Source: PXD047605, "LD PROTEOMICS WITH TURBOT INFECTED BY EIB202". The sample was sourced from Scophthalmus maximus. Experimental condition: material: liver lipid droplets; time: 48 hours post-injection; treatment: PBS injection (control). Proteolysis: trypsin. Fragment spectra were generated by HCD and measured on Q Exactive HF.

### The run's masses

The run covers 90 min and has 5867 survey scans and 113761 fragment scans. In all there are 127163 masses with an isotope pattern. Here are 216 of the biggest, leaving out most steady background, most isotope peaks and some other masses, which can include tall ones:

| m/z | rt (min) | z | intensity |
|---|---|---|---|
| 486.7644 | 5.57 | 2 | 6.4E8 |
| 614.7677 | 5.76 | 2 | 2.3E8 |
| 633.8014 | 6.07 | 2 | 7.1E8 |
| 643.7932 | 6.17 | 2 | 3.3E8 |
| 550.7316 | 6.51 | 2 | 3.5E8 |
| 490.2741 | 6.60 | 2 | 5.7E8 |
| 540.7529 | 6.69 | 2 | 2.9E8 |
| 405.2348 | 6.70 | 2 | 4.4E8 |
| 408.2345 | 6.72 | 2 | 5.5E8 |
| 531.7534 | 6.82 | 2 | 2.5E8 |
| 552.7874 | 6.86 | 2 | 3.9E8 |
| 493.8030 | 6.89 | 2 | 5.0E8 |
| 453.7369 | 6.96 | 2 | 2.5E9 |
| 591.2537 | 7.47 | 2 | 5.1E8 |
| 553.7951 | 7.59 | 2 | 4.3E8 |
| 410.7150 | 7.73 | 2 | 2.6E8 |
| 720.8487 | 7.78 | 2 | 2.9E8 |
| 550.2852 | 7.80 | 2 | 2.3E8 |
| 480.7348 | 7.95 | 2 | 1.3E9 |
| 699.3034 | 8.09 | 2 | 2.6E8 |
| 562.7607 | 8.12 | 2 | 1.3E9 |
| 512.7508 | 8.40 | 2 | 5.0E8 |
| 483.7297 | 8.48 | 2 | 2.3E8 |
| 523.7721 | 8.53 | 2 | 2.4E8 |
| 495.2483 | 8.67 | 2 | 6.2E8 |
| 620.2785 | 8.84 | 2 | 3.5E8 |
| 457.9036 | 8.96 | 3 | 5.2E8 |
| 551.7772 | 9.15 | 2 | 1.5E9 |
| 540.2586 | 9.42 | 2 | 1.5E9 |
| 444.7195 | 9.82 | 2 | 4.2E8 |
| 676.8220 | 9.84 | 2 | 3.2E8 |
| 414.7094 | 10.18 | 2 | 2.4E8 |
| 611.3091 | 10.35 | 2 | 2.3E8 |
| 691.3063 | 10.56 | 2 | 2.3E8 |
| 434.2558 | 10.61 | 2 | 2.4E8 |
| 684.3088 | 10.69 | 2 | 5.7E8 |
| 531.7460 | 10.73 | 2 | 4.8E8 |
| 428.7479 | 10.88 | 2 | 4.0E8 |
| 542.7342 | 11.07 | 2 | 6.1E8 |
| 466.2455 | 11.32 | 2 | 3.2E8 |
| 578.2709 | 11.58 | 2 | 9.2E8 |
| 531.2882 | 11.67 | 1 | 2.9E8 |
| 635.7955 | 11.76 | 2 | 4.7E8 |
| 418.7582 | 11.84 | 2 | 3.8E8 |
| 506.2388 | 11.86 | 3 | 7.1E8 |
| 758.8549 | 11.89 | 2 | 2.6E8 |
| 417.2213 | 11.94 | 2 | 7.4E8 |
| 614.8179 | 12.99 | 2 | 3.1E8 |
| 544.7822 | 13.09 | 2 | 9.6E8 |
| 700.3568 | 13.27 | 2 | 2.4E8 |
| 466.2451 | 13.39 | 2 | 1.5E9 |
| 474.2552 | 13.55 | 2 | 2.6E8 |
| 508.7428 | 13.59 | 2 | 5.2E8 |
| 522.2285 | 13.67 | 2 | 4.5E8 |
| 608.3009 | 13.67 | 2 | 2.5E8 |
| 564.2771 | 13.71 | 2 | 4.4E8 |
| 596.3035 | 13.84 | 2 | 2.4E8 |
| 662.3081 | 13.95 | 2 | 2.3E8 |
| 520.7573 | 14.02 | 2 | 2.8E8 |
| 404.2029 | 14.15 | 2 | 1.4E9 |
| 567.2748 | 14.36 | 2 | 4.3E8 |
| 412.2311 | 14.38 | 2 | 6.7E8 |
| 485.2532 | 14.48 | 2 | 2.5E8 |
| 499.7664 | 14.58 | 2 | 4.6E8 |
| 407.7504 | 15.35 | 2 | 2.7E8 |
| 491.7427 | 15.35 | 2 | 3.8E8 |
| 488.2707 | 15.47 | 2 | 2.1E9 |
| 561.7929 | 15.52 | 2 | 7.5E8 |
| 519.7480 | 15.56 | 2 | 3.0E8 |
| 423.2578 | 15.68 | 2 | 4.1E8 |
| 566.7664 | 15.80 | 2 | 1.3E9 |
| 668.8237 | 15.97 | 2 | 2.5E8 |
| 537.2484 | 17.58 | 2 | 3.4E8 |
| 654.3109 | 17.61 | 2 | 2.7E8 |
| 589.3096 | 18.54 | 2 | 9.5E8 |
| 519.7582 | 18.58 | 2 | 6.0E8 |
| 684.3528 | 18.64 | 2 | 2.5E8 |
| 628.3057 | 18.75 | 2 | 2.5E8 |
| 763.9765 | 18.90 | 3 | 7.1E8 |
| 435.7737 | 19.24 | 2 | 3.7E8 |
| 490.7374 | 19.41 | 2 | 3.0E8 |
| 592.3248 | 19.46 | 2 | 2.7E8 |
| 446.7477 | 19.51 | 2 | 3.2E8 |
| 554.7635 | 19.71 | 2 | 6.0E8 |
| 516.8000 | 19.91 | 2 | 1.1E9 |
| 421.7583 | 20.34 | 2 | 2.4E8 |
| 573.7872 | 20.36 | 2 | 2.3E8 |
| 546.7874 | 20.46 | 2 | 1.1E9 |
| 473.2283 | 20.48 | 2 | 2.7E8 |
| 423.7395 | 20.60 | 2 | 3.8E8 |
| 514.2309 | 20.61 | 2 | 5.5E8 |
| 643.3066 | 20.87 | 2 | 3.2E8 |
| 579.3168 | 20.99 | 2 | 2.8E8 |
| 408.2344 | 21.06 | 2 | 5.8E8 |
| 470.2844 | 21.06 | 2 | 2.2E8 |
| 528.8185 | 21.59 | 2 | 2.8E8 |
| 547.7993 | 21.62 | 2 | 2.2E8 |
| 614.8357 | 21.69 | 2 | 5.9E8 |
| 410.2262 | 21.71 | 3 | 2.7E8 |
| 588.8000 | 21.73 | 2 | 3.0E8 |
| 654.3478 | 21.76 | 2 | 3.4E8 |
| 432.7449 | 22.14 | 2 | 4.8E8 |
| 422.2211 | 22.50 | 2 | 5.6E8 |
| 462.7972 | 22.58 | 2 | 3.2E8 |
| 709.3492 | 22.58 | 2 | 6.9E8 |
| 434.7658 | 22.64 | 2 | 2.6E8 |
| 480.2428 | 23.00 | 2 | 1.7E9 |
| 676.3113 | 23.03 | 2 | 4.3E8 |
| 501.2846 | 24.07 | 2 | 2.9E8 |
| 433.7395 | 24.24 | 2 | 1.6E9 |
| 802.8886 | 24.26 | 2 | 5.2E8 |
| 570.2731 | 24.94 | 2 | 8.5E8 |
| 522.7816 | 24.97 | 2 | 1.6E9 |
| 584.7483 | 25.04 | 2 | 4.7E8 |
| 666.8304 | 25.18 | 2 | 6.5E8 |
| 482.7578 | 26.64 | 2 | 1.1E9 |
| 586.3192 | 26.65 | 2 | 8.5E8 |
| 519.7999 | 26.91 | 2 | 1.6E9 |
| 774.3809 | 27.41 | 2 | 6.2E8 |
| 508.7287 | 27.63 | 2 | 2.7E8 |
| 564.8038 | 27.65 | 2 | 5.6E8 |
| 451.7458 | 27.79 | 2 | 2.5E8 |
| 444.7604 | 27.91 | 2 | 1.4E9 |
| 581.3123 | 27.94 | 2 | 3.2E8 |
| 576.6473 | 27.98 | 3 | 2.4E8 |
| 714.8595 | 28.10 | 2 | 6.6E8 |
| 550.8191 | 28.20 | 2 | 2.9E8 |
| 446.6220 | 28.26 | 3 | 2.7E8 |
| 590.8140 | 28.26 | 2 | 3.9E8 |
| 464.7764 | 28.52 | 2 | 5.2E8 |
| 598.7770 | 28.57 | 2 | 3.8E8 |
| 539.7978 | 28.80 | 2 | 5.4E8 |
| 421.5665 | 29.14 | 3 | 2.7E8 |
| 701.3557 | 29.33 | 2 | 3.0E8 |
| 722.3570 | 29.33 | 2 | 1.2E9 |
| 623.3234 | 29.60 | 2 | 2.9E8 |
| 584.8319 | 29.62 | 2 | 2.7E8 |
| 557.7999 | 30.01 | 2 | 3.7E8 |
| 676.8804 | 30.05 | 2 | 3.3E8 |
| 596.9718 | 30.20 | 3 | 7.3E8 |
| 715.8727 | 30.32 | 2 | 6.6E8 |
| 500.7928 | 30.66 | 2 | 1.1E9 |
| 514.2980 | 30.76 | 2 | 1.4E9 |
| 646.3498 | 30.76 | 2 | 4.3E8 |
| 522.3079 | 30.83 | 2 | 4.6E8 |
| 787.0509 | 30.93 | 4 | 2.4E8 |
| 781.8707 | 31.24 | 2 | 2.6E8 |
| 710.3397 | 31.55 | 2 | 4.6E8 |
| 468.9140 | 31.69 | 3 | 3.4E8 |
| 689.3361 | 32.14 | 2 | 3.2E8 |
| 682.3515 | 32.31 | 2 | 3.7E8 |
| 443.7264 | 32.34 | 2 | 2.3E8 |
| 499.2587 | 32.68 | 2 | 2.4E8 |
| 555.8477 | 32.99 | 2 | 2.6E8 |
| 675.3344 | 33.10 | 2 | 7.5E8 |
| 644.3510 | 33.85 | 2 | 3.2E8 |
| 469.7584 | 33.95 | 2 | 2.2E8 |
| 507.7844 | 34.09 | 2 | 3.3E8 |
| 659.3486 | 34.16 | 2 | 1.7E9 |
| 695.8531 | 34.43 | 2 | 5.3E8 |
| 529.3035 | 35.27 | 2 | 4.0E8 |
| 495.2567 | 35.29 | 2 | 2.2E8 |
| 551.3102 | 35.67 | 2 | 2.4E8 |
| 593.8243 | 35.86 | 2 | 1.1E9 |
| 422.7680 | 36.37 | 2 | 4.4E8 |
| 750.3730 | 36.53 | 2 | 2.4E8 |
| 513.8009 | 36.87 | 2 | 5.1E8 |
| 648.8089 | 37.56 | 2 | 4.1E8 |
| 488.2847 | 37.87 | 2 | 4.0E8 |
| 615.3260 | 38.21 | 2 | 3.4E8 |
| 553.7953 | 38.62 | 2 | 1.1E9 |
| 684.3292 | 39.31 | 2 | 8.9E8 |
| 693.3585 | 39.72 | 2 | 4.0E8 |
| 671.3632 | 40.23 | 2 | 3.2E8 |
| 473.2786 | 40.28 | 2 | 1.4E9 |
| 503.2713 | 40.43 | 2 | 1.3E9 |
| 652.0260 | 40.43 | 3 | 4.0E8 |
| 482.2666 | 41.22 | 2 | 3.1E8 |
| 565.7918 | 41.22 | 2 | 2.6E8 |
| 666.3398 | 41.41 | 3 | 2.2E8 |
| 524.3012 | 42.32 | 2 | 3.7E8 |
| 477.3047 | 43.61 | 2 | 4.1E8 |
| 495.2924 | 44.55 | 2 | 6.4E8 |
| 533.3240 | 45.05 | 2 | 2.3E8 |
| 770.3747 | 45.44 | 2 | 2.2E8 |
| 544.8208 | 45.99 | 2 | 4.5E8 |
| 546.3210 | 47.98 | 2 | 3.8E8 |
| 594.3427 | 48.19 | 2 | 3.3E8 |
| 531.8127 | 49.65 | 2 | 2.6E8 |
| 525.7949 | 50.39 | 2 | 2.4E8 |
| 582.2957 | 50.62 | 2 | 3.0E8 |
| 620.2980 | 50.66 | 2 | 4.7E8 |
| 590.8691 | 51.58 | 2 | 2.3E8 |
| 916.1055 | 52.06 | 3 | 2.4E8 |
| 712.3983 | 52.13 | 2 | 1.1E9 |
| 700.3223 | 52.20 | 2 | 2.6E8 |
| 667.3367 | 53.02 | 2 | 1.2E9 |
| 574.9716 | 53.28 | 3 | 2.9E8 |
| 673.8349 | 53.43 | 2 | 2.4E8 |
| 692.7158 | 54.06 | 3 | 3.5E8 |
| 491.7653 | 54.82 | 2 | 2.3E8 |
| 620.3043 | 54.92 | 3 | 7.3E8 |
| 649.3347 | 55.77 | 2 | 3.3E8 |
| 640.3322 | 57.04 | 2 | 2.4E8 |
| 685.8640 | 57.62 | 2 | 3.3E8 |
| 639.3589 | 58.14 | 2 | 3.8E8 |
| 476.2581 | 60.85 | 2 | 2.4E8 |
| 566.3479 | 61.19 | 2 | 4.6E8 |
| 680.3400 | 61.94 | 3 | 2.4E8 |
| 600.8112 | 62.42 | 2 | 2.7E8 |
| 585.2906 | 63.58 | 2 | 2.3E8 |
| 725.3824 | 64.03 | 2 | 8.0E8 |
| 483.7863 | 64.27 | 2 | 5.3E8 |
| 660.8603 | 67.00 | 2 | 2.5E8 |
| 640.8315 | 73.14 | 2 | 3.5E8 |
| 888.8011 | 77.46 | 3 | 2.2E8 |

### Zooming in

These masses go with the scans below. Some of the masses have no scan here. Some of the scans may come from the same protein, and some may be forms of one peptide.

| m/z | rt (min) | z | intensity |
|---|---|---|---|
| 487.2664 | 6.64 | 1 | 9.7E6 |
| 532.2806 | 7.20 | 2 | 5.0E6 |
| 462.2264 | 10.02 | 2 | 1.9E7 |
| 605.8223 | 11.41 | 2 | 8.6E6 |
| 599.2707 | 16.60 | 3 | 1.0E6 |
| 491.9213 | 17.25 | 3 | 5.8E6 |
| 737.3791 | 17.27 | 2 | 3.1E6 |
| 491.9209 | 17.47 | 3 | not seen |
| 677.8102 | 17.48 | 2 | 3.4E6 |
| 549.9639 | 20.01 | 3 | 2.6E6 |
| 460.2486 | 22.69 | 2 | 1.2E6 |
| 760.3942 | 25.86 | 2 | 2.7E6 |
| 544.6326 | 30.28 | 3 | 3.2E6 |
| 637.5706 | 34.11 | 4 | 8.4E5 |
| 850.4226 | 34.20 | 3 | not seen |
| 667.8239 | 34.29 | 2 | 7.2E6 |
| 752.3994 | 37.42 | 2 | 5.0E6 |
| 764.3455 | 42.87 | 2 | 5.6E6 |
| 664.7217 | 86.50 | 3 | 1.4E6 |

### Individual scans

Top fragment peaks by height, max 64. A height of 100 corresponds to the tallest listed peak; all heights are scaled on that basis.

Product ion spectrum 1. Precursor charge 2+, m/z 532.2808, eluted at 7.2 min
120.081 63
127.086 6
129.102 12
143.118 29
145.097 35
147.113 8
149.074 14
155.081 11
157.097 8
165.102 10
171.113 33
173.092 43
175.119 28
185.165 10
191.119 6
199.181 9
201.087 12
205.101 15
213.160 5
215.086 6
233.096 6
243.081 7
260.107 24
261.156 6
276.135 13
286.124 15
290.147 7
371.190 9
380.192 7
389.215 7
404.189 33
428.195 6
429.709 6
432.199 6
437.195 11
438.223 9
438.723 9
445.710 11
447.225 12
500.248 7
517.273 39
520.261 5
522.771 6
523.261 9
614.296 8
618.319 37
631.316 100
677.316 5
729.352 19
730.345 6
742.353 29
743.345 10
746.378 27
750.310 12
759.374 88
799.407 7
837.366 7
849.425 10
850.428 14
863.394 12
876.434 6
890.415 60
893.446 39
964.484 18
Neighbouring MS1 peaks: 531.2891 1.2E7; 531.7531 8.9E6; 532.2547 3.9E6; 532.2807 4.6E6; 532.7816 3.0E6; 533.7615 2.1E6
Interpreted peaks: 120.081 is Imm-F; 517.273 is y4; 893.446 is y7; 618.319 is y5; 171.113 is b2; 143.118 is a2; 746.378 is y6; 729.352 is y6-NH3; 964.484 is y8; 447.225 is y7++; 129.102 is y1-H2O; 438.723 is y7-H2O++ iso1; 438.223 is y7-H2O++; 147.113 is y1; 389.215 is y3; 500.248 is y4-NH3; 261.156 is y2
Proposed sequence: VAFQTQQNK, 0.99
From: RNA helicase (F2P81_023258, A0A6A4RPG7)
Likely co-fragmented peptide: ATMQNLNDR, 2+, precursor 531.75. Ions: 173.092 is b2; 175.119 is y1; 290.147 is y2; 404.189 is y3; 631.316 is y5; 759.374 is y6; 890.415 is y7

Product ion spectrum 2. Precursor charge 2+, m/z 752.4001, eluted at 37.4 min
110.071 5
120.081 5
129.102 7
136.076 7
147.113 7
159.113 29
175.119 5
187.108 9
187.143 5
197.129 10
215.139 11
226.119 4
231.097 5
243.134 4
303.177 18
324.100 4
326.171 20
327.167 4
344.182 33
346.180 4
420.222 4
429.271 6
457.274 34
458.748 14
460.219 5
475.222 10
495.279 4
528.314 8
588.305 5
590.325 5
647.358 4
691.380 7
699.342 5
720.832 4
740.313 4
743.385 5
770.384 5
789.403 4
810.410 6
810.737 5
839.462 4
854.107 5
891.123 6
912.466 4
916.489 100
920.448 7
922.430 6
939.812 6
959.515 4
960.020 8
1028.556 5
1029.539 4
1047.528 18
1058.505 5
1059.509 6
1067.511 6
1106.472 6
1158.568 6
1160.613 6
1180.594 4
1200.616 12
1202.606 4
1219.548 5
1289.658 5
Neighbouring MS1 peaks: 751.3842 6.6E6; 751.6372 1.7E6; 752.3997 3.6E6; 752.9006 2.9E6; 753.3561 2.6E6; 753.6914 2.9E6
Interpreted peaks: 916.489 is y9; 344.182 is b3; 326.171 is b3-H2O; 1047.528 is b9; 458.748 is y9++; 215.139 is b2; 475.222 is internal-TELM; 197.129 is b2-H2O; 528.314 is y6; 691.380 is y7; 129.102 is y1-H2O; 136.076 is Imm-Y; 147.113 is y1; 1160.613 is y11; 1289.658 is y12; 187.143 is a2; 231.097 is internal-TE; 460.219 is internal-PQYA; 743.385 is precursor-H2O++; 588.305 is b5; 243.134 is internal-EL; 226.119 is internal-PQ
Proposed sequence: ITELMPQYAPAAAK, 0.99
From: Mesencephalic astrocyte-derived neurotrophic factor (manf, A0A2U9BEA1)
Likely co-fragmented peptide: HSELSEGISVLDDNGDAVGTSR, 3+, precursor 753.36. Ions: 175.119 is y1; 420.222 is y4; 590.325 is y6; 1106.472 is y11; 1219.548 is y12

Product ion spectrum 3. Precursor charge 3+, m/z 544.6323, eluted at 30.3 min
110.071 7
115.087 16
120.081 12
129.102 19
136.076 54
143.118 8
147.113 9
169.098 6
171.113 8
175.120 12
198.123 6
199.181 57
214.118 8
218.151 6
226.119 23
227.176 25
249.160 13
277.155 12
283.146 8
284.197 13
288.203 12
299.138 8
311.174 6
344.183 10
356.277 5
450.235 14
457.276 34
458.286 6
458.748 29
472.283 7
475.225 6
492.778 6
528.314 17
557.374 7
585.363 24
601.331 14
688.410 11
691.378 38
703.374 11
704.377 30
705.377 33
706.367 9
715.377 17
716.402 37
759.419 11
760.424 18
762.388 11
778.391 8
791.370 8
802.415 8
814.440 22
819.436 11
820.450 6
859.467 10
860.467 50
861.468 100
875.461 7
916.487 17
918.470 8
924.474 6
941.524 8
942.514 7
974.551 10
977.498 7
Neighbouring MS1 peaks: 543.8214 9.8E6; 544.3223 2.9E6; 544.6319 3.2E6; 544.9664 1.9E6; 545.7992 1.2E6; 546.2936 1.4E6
Compared with scan 2, this peptide measures about 128.09 Da heavier. The peaks in common include that scan's y1, y6, y7, y9 and y9++. Moved by the same mass: scan 2's b3 to 472.283 (b4 here), b5 to 716.402 (b6 here).
Interpreted peaks: 136.076 is Imm-Y; 691.378 is y7; 716.402 is b6; 457.276 is y5; 458.748 is y9++; 585.363 is b5; 129.102 is y1-H2O; 528.314 is y6; 916.487 is y9; 450.235 is y9-NH3++; 688.410 is a6; 819.436 is y8; 344.183 is internal-ITE; 147.113 is y1; 941.524 is b8; 214.118 is internal-AAA; 802.415 is y8-NH3; 472.283 is b4; 311.174 is internal-APAA; 475.225 is internal-TELM; 218.151 is y2
Proposed sequence: KITELMPQYAPAAAK, 0.99
From: Mesencephalic astrocyte-derived neurotrophic factor (manf, A0A2U9BEA1)

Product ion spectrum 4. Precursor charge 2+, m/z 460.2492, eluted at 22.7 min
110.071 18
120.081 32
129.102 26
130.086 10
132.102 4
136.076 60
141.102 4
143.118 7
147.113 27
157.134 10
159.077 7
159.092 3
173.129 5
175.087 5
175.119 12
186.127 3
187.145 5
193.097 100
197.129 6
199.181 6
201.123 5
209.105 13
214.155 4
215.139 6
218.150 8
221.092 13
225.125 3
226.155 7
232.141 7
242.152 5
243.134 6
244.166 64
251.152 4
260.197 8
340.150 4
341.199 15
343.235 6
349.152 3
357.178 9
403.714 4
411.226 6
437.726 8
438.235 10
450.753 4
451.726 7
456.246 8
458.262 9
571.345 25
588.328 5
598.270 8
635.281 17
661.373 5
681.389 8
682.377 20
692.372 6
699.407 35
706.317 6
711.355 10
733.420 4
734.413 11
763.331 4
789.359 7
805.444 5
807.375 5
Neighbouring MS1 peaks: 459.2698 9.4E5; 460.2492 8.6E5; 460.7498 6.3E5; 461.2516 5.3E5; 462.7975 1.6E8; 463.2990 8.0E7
Interpreted peaks: 193.097 is a2; 244.166 is y2; 136.076 is Imm-Y; 699.407 is y6; 147.113 is y1; 129.102 is y1-H2O; 571.345 is y5; 682.377 is y6-NH3; 341.199 is y6-H2O++; 221.092 is b2; 130.086 is y1-NH3; 458.262 is y4; 357.178 is internal-QLD; 456.246 is internal-QLDV; 681.389 is y6-H2O; 226.155 is y2-H2O; 343.235 is y3; 197.129 is internal-VP; 242.152 is internal-QL; 214.155 is internal-QL-CO; 349.152 is b3
Proposed sequence: GYQLDVPK, 0.99
From: RNA helicase (F2P81_023258, A0A6A4RPG7)

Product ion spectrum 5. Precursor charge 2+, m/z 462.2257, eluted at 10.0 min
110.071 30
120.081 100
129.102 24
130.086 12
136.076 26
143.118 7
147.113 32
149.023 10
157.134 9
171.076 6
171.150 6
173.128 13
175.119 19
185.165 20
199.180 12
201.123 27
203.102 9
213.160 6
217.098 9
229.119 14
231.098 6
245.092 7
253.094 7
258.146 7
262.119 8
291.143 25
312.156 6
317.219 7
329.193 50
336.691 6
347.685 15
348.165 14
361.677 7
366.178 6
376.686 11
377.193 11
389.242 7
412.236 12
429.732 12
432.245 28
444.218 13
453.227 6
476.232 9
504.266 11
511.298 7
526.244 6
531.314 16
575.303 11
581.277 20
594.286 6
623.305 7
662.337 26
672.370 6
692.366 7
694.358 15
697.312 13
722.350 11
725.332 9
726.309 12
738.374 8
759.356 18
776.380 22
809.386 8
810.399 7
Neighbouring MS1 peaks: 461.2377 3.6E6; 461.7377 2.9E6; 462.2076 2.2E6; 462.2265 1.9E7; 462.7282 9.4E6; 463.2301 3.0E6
Interpreted peaks: 120.081 is Imm-F; 147.113 is y1; 662.337 is y6; 129.102 is y1-H2O; 776.380 is y7; 759.356 is y7-NH3; 130.086 is y1-NH3; 575.303 is y5; 504.266 is y4; 262.119 is b2; 245.092 is b2-NH3; 258.146 is y2-H2O; 389.242 is y3; 453.227 is precursor-H2O++
Proposed sequence: FNSADIEK, 0.99
From: Mesencephalic astrocyte-derived neurotrophic factor (manf, A0A2U9BEA1)
Likely co-fragmented peptide: DIIHDPGR, 2+, precursor 461.74. Ions: 175.119 is y1; 229.119 is b2; 329.193 is y3; 444.218 is y4; 581.277 is y5; 594.286 is b5

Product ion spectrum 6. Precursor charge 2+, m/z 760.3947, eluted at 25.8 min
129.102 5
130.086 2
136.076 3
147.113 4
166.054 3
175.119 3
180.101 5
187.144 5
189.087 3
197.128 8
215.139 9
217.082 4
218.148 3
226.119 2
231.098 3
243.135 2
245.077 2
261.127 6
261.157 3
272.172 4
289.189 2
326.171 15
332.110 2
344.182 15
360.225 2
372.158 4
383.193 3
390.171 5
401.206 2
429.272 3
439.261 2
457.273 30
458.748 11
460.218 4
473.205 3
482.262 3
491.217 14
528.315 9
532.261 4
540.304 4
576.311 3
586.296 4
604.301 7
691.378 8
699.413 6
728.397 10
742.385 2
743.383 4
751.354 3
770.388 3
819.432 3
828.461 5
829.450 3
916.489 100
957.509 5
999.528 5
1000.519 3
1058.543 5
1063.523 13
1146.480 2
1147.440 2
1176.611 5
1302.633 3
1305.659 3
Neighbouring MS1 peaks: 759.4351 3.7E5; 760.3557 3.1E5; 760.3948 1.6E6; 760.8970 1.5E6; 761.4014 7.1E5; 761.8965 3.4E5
Against scan 2, the neutral mass is about 15.99 Da heavier. Shared peaks include that scan's b2, b3, y1, y6, y7, y9 and y9++. Shifted by that mass: that scan's b5 to 604.301, b9 to 1063.523, y11 to 1176.611, y12 to 1305.659.
Interpreted peaks: 916.489 is y9; 344.182 is b3; 326.171 is b3-H2O; 491.217 is internal-TELM(+15.99); 1063.523 is b9; 458.748 is y9++; 728.397 is precursor-CH4SO++; 528.315 is y6; 215.139 is b2; 197.128 is b2-H2O; 691.378 is y7; 604.301 is b5; 261.127 is internal-LM(+15.99); 390.171 is internal-ELM(+15.99); 1176.611 is y11; 999.528 is y10-CH4SO; 187.144 is a2; 129.102 is y1-H2O; 147.113 is y1; 372.158 is internal-ELM(+15.99)-H2O; 460.218 is internal-PQYA; 540.304 is b5-CH4SO; 586.296 is b5-H2O; 532.261 is y10++; 218.148 is y2; 1302.633 is b12; 136.076 is Imm-Y; 1305.659 is y12; 231.098 is internal-TE; 819.432 is y8; 576.311 is a5; 130.086 is y1-NH3; 360.225 is y4; 226.119 is internal-PQ; 289.189 is y3; 439.261 is b4-H2O; 243.135 is internal-EL
Proposed sequence: ITELM(+15.99)PQYAPAAAK, 0.99
From: Mesencephalic astrocyte-derived neurotrophic factor (manf, A0A2U9BEA1)

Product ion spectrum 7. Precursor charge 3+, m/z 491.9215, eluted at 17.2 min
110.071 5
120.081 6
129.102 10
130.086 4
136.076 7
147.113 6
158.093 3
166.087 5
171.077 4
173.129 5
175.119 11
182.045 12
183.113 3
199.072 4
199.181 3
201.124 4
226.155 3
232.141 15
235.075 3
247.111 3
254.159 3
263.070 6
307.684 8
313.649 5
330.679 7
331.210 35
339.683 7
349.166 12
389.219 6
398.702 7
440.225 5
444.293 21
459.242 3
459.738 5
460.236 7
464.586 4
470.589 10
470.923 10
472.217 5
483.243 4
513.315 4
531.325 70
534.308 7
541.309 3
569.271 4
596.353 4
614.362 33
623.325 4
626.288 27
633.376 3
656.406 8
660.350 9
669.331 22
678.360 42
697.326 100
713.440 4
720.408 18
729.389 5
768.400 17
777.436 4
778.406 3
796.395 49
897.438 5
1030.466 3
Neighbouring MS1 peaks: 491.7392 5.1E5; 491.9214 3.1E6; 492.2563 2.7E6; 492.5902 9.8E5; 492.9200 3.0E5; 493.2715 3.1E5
Interpreted peaks: 697.326 is b7; 531.325 is y5; 796.395 is b8; 678.360 is y6; 331.210 is y3; 614.362 is y6-CH4SO; 626.288 is b6; 669.331 is a7; 444.293 is y4; 768.400 is a8; 232.141 is y2; 349.166 is b7++; 175.119 is y1; 470.923 is precursor-CH4SO+++ iso1; 470.589 is precursor-CH4SO+++; 660.350 is y6-H2O; 307.684 is y6-CH4SO++; 330.679 is y6-H2O++; 398.702 is b8++; 339.683 is y6++; 389.219 is y7++; 472.217 is b9++; 313.649 is b6++; 440.225 is b4; 173.129 is internal-SL-CO; 777.436 is y7; 201.124 is internal-SL; 569.271 is b5; 513.315 is y5-H2O; 183.113 is internal-SL-H2O; 1030.466 is b10; 247.111 is internal-VM(+15.99); 158.093 is y1-NH3; 235.075 is internal-M(+15.99)S; 254.159 is b2
Proposed sequence: RPGEEGAVM(+15.99)SLVGR, 0.99
From: RNA helicase (F2P81_023258, A0A6A4RPG7)

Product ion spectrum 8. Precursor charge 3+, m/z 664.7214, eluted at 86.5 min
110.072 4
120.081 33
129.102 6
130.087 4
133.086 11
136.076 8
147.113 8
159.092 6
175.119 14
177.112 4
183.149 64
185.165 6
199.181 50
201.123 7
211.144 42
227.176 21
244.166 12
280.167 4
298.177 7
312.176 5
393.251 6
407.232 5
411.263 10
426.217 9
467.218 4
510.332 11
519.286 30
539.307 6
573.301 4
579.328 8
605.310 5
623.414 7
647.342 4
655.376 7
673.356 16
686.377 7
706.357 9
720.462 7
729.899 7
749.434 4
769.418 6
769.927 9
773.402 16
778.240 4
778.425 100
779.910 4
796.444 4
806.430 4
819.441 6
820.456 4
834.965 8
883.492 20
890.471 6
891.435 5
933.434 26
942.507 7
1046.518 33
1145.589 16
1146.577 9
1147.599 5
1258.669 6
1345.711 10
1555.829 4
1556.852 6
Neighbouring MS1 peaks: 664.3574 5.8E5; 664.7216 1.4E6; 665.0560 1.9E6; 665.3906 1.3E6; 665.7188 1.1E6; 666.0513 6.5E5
Interpreted peaks: 778.425 is y13++; 183.149 is internal-LP-CO; 199.181 is a2; 211.144 is internal-LP; 120.081 is Imm-F; 1046.518 is y8; 933.434 is y7; 227.176 is b2; 883.492 is y15++; 673.356 is y11++; 1145.589 is y9; 773.402 is y6; 175.119 is y1; 510.332 is internal-PLSLV; 1345.711 is y11; 411.263 is internal-LPLS; 426.217 is y3; 834.965 is y14++; 729.899 is y12++; 201.123 is internal-LS; 686.377 is y5; 298.177 is internal-PLS; 623.414 is internal-PLSLVL; 539.307 is y4; 1258.669 is y10; 769.418 is y13-H2O++; 312.176 is y2; 280.167 is internal-PLS-H2O; 467.218 is y7++; 573.301 is y9++; 110.072 is Imm-H; 1555.829 is y13
Proposed sequence: LLPLPLSLVLC(+57.02)SFLNHR, 0.99
From: RNA helicase (F2P81_023258, A0A6A4RPG7)

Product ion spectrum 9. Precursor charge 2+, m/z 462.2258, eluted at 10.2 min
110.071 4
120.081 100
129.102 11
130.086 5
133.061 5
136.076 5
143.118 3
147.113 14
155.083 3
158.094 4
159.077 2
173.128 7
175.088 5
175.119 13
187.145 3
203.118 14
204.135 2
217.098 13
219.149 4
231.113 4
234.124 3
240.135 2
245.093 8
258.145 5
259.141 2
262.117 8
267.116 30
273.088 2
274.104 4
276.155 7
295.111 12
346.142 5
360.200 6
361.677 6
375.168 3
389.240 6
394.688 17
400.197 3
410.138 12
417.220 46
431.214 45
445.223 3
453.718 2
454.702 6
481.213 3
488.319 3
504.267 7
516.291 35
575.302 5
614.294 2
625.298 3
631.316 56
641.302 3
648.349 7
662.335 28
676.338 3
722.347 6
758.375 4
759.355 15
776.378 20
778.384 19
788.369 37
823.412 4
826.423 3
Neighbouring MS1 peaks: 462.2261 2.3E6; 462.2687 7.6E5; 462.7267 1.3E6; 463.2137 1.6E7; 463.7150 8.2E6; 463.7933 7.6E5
The same precursor as scan 5 and at about the same time. Shared peaks include that scan's b2, y1, y3, y4, y5, y6 and y7.
Interpreted peaks: 120.081 is Imm-F; 662.335 is y6; 776.378 is y7; 759.355 is y7-NH3; 147.113 is y1; 129.102 is y1-H2O; 245.093 is b2-NH3; 262.117 is b2; 504.267 is y4; 276.155 is y2; 389.240 is y3; 575.302 is y5; 130.086 is y1-NH3; 258.145 is y2-H2O; 274.104 is internal-SAD; 758.375 is y7-H2O; 234.124 is a2; 453.718 is precursor-NH3++
Proposed sequence: FNSADIEK, 0.99
From: Mesencephalic astrocyte-derived neurotrophic factor (manf, A0A2U9BEA1)
Likely co-fragmented peptide: M(+15.99)FDVGGQR, 2+, precursor 463.21. Ions: 175.119 is y1; 295.111 is b2; 360.200 is y3; 410.138 is b3; 417.220 is y4; 516.291 is y5; 631.316 is y6; 778.384 is y7

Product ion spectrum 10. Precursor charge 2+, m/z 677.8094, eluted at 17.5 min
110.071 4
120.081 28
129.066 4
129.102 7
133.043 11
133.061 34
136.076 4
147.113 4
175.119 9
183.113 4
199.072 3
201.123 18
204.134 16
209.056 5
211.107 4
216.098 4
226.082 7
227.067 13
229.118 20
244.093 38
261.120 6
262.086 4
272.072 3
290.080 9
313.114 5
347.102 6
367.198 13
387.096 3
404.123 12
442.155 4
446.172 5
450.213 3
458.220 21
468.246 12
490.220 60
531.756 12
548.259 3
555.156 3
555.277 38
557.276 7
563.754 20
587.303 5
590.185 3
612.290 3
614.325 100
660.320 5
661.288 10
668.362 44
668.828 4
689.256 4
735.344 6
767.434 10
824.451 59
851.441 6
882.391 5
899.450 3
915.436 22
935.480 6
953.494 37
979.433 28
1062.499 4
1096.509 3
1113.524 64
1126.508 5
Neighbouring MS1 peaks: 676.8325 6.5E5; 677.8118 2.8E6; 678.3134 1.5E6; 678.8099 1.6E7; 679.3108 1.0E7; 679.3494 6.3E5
Interpreted peaks: 490.220 is y8++; 120.081 is Imm-F; 979.433 is y8; 915.436 is y8-CH4SO; 458.220 is y8-CH4SO++; 229.118 is b2; 563.754 is y9++; 201.123 is a2; 531.756 is y9-CH4SO++; 175.119 is y1; 735.344 is y6; 1126.508 is y9; 1062.499 is y9-CH4SO; 211.107 is b2-H2O
Proposed sequence: EVFPM(+15.99)QM(+15.99)EGVR, 0.99
From: RNA helicase (F2P81_023258, A0A6A4RPG7)
Likely co-fragmented peptide: DQC(+57.02)EGVISTYGK, 2+, precursor 678.81. Ions: 147.113 is y1; 204.134 is y2; 244.093 is b2; 367.198 is y3; 404.123 is b3; 468.246 is y4; 555.277 is y5; 590.185 is b5; 668.362 is y6; 689.256 is b6; 767.434 is y7; 824.451 is y8; 953.494 is y9; 1113.524 is y10

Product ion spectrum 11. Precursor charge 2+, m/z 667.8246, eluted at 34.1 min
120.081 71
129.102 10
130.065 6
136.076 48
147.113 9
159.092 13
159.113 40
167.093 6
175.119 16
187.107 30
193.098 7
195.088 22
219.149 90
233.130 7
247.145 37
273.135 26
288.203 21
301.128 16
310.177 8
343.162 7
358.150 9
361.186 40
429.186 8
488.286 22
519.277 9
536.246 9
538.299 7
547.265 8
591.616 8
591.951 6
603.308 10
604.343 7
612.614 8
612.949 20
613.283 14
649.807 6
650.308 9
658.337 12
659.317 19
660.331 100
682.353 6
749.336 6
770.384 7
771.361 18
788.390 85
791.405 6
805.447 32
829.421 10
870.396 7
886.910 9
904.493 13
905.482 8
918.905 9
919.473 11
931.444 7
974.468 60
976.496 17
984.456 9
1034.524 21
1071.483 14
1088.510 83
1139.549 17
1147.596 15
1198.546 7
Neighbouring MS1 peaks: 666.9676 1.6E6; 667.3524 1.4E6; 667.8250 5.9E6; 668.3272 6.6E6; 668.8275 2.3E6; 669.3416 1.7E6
Interpreted peaks: 660.331 is y6; 219.149 is a2; 788.390 is y7; 1088.510 is y9; 120.081 is Imm-F; 974.468 is y8; 361.186 is b3; 247.145 is b2; 273.135 is internal-NW-CO; 488.286 is y4; 288.203 is y2; 659.317 is precursor-NH3++; 771.361 is y7-NH3; 175.119 is y1; 301.128 is internal-NW; 1071.483 is y9-NH3; 159.092 is Imm-W; 603.308 is y5; 536.246 is y9-NH3++; 429.186 is internal-NWQ; 547.265 is b4; 770.384 is y7-H2O
Proposed sequence: FVNWQGDAEIR, 0.90
From: RNA helicase (F2P81_023258, A0A6A4RPG7)

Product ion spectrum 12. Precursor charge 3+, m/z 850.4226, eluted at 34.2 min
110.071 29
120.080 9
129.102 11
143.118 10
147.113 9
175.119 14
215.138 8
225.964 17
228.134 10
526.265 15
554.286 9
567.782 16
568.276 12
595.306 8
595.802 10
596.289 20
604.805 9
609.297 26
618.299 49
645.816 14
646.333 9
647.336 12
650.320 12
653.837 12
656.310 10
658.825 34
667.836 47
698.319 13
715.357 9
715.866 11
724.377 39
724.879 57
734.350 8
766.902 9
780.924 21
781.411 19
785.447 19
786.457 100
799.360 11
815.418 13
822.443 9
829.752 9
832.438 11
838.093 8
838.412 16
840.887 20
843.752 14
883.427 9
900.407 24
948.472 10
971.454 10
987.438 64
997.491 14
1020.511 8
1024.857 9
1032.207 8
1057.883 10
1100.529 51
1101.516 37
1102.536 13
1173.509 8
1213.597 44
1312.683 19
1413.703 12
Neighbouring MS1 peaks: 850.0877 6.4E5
Interpreted peaks: 987.438 is y9; 724.879 is b13++ iso1; 1100.529 is y10; 618.299 is b11++; 667.836 is b12++; 1213.597 is y11; 724.377 is b13++; 658.825 is b12-H2O++; 110.071 is Imm-H; 609.297 is b11-H2O++; 900.407 is y8; 780.924 is b14++; 1312.683 is y12; 567.782 is b10++; 526.265 is y4; 175.119 is y1; 997.491 is b9; 843.752 is precursor-H2O+++; 815.418 is b15-H2O++; 698.319 is y6; 1413.703 is y13; 799.360 is y7; 715.866 is b13-NH3++; 143.118 is a2; 656.310 is b6; 228.134 is internal-QV; 120.080 is Imm-F; 715.357 is b13-H2O++; 883.427 is b8; 766.902 is y14-H2O++
Proposed sequence: GLSNHFQVNHTVLLSTTGDSTYR selected as M+2, 0.99
From: RNA helicase (F2P81_023258, A0A6A4RPG7)

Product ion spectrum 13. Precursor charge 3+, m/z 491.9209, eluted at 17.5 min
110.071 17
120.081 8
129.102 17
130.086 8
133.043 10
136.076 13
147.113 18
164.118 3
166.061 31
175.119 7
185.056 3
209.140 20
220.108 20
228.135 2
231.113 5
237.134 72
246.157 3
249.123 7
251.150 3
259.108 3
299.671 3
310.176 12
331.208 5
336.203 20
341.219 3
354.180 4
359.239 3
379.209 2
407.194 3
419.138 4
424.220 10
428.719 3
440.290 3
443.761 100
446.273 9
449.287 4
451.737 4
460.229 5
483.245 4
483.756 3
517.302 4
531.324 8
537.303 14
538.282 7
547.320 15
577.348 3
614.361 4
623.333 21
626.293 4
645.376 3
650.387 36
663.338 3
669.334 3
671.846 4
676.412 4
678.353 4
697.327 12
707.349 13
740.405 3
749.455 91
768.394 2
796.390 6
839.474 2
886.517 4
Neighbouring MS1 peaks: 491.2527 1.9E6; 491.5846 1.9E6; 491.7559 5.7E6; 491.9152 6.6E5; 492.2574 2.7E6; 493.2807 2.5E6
Same precursor as scan 7 and at about the same time. Shared peaks include that scan's b6, b7, b8, y1, y3, y5 and y6.
Interpreted peaks: 237.134 is b2-NH3; 697.327 is b7; 531.324 is y5; 175.119 is y1; 796.390 is b8; 331.208 is y3; 678.353 is y6; 626.293 is b6; 614.361 is y6-CH4SO; 669.334 is a7; 768.394 is a8
Proposed sequence: RPGEEGAVM(+15.99)SLVGR, 0.90
From: RNA helicase (F2P81_023258, A0A6A4RPG7)

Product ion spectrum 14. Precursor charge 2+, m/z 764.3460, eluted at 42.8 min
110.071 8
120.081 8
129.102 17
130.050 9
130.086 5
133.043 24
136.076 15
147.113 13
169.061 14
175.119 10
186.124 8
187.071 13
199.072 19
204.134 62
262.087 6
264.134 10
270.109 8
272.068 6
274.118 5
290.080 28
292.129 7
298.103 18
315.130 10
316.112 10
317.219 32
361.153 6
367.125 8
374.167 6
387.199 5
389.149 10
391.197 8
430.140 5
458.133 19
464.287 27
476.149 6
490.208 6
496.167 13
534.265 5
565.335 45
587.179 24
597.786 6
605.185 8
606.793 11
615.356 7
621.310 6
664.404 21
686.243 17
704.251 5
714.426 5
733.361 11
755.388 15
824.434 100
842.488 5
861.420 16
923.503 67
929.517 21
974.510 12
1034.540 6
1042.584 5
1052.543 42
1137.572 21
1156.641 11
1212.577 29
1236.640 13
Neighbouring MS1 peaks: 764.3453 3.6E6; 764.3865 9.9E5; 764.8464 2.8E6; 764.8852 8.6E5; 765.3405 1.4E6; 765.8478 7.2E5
Interpreted peaks: 824.434 is y7; 923.503 is y8; 204.134 is y2; 565.335 is y5; 1052.543 is y9; 317.219 is y3; 1212.577 is y10; 290.080 is internal-EC(+57.02); 464.287 is y4; 133.043 is Imm-C(cam); 587.179 is b5-H2O; 664.404 is y6; 458.133 is b4-H2O; 298.103 is b3-H2O; 129.102 is y1-H2O; 686.243 is b6-H2O; 169.061 is b2-H2O; 147.113 is y1; 187.071 is b2; 606.793 is y10++; 316.112 is b3; 389.149 is internal-C(+57.02)EV; 120.081 is Imm-F; 186.124 is y2-H2O; 605.185 is b5; 1034.540 is y9-H2O; 476.149 is b4; 272.068 is internal-EC(+57.02)-H2O; 361.153 is internal-C(+57.02)VT; 597.786 is y10-H2O++; 262.087 is internal-EC(+57.02)-CO; 704.251 is b6; 130.086 is y1-NH3
Proposed sequence: EGEC(+57.02)EVC(+57.02)VTFLGK, 0.99
From: Mesencephalic astrocyte-derived neurotrophic factor (manf, A0A2U9BEA1)
Likely co-fragmented peptide: QYVYLQAQFPDR, 2+, precursor 764.39. Ions: 175.119 is y1; 292.129 is b2; 387.199 is y3; 391.197 is b3; 534.265 is y4; 733.361 is y6; 861.420 is y7; 974.510 is y8; 1137.572 is y9; 1236.640 is y10

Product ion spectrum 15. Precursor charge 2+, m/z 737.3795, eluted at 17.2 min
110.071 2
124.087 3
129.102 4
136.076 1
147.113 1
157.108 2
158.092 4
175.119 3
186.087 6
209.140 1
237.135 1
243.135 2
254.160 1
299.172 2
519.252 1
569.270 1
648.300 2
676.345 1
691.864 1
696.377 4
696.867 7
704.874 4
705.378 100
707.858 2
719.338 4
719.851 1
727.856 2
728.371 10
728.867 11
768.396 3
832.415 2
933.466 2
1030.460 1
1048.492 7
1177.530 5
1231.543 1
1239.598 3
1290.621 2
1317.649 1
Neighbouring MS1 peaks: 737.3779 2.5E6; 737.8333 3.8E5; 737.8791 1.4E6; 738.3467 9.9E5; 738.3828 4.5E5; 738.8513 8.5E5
The same neutral mass as scan 7, in a different charge state and at about the same time. Recurring here: that scan's b2, b5, b10 and y1.
Interpreted peaks: 705.378 is precursor-CH4SO++; 728.867 is precursor-NH3++; 728.371 is precursor-H2O++; 158.092 is y1-NH3; 175.119 is y1; 157.108 is y1-H2O; 569.270 is b5; 237.135 is b2-NH3; 1317.649 is y13; 1030.460 is b10; 254.160 is b2
Proposed sequence: RPGEEGAVM(+15.99)SLVGR, 0.90
From: RNA helicase (F2P81_023258, A0A6A4RPG7)

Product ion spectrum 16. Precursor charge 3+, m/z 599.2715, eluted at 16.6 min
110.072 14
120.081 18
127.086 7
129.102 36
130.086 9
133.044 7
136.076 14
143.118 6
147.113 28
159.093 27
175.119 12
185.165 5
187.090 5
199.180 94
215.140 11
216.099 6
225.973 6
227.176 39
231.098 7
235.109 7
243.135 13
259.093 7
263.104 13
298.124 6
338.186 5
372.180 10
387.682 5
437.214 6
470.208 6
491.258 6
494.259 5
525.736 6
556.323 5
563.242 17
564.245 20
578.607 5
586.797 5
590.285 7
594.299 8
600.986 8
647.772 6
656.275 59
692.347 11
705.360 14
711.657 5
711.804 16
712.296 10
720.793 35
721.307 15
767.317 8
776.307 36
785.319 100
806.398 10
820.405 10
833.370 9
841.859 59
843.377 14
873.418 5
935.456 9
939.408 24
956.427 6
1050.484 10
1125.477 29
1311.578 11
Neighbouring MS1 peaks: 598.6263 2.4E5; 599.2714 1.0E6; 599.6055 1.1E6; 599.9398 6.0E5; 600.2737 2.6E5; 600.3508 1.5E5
Interpreted peaks: 785.319 is y13++; 199.180 is a2; 656.275 is y11++; 841.859 is y14++; 227.176 is b2; 776.307 is y13-H2O++; 129.102 is y1-H2O; 720.793 is y12++; 1125.477 is y10; 147.113 is y1; 159.093 is Imm-W; 939.408 is y8; 564.245 is y5; 563.242 is y10++; 711.804 is y12-H2O++; 243.135 is internal-LE; 215.140 is internal-LE-CO; 692.347 is y6; 372.180 is internal-LEE; 712.296 is y12-NH3++; 130.086 is y1-NH3; 231.098 is internal-EE-CO; 259.093 is internal-EE; 133.044 is Imm-C(cam); 647.772 is y11-NH3++; 470.208 is y8++
Proposed sequence: ILEEWGESC(+57.02)KGC(+57.02)AEK, 0.99
From: Mesencephalic astrocyte-derived neurotrophic factor (manf, A0A2U9BEA1)

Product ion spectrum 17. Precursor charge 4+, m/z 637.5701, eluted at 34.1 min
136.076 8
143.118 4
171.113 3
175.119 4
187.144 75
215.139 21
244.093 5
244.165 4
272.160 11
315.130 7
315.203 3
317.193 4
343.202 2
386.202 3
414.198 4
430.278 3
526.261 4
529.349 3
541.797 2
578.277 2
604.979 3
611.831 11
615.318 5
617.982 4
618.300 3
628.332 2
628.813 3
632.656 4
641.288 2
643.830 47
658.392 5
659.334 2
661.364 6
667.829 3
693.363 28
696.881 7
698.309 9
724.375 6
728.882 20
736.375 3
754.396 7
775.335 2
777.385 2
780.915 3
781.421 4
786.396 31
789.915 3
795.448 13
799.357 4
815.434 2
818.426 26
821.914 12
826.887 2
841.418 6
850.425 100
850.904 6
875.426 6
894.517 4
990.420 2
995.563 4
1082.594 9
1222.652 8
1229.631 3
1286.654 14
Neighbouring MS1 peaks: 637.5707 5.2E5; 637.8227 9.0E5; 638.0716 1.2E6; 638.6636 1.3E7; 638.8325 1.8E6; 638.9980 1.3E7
Interpreted peaks: 698.309 is y6; 136.076 is Imm-Y; 724.375 is b13++; 175.119 is y1; 526.261 is y4; 143.118 is a2; 799.357 is y7; 781.421 is b14++ iso1; 667.829 is b12++; 780.915 is b14++; 618.300 is b11++; 171.113 is b2; 641.288 is y5; 815.434 is b15-H2O++
Proposed sequence: GLSNHFQVNHTVLLSTTGDSTYR, 0.90
From: RNA helicase (F2P81_023258, A0A6A4RPG7)

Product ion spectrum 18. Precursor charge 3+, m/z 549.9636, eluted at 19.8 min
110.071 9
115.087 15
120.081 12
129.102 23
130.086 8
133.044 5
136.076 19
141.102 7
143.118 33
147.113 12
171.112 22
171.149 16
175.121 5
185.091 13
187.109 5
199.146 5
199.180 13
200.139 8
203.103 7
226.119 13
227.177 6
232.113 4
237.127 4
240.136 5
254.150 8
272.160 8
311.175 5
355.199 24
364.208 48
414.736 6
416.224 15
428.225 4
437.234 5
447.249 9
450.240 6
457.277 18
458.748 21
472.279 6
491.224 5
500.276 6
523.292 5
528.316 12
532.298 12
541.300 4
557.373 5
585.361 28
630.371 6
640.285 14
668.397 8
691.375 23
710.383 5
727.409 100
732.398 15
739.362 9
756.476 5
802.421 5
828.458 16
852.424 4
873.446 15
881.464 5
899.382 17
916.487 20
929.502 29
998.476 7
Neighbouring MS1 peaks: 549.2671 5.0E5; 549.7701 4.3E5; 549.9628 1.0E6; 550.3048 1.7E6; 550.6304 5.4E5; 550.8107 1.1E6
Relative to scan 3, the neutral mass is about 15.99 Da heavier. Recurring here: scan 3's b4, b5, y1, y5, y6, y7, y9 and y9++. Moved by the same mass: scan 3's b6 to 732.398.
Interpreted peaks: 585.361 is b5; 691.375 is y7; 129.102 is y1-H2O; 458.748 is y9++; 916.487 is y9; 136.076 is Imm-Y; 457.277 is y5; 732.398 is b6; 528.316 is y6; 147.113 is y1; 272.160 is y3-NH3; 130.086 is y1-NH3; 200.139 is y2-H2O; 668.397 is b6-CH4SO; 472.279 is b4; 450.240 is y9-NH3++; 240.136 is internal-APA
Proposed sequence: KITELM(+15.99)PQYAPAAAK, 0.99
From: Mesencephalic astrocyte-derived neurotrophic factor (manf, A0A2U9BEA1)

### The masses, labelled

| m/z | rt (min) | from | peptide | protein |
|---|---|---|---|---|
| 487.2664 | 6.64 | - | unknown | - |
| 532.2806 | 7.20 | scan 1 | VAFQTQQNK | RNA helicase (A0A6A4RPG7) |
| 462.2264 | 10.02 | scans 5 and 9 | FNSADIEK | manf |
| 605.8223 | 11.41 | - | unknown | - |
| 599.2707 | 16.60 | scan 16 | ILEEWGESC(+57.02)KGC(+57.02)AEK | manf |
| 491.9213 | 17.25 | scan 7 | RPGEEGAVM(+15.99)SLVGR | RNA helicase (A0A6A4RPG7) |
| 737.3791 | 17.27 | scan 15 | RPGEEGAVM(+15.99)SLVGR | RNA helicase (A0A6A4RPG7) |
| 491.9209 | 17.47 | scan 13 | RPGEEGAVM(+15.99)SLVGR | RNA helicase (A0A6A4RPG7) |
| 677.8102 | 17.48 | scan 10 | EVFPM(+15.99)QM(+15.99)EGVR | RNA helicase (A0A6A4RPG7) |
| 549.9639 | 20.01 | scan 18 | KITELM(+15.99)PQYAPAAAK | manf |
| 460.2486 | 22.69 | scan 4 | GYQLDVPK | RNA helicase (A0A6A4RPG7) |
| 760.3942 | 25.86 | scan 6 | ITELM(+15.99)PQYAPAAAK | manf |
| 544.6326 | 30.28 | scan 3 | KITELMPQYAPAAAK | manf |
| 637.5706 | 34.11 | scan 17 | GLSNHFQVNHTVLLSTTGDSTYR | RNA helicase (A0A6A4RPG7) |
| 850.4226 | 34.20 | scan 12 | GLSNHFQVNHTVLLSTTGDSTYR selected as M+2 | RNA helicase (A0A6A4RPG7) |
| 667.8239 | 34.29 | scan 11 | FVNWQGDAEIR | RNA helicase (A0A6A4RPG7) |
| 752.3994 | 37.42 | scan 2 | ITELMPQYAPAAAK | manf |
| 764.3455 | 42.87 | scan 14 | EGEC(+57.02)EVC(+57.02)VTFLGK | manf |
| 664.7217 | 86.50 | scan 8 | LLPLPLSLVLC(+57.02)SFLNHR | RNA helicase (A0A6A4RPG7) |

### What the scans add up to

- Scans 1, 4, 7, 8, 10, 11, 12, 13, 15 and 17: 7 peptides of RNA helicase (F2P81_023258, A0A6A4RPG7). These scans cover residues 642-652, 658-680, 726-745, 790-803, 852-859 and 882-898 of its 911 residues.
- Scans 2, 3, 5, 6, 9, 14, 16 and 18: 5 peptides of Mesencephalic astrocyte-derived neurotrophic factor (manf, A0A2U9BEA1). These scans cover residues 25-37, 49-56, 141-155 and 161-175 of its 180 residues.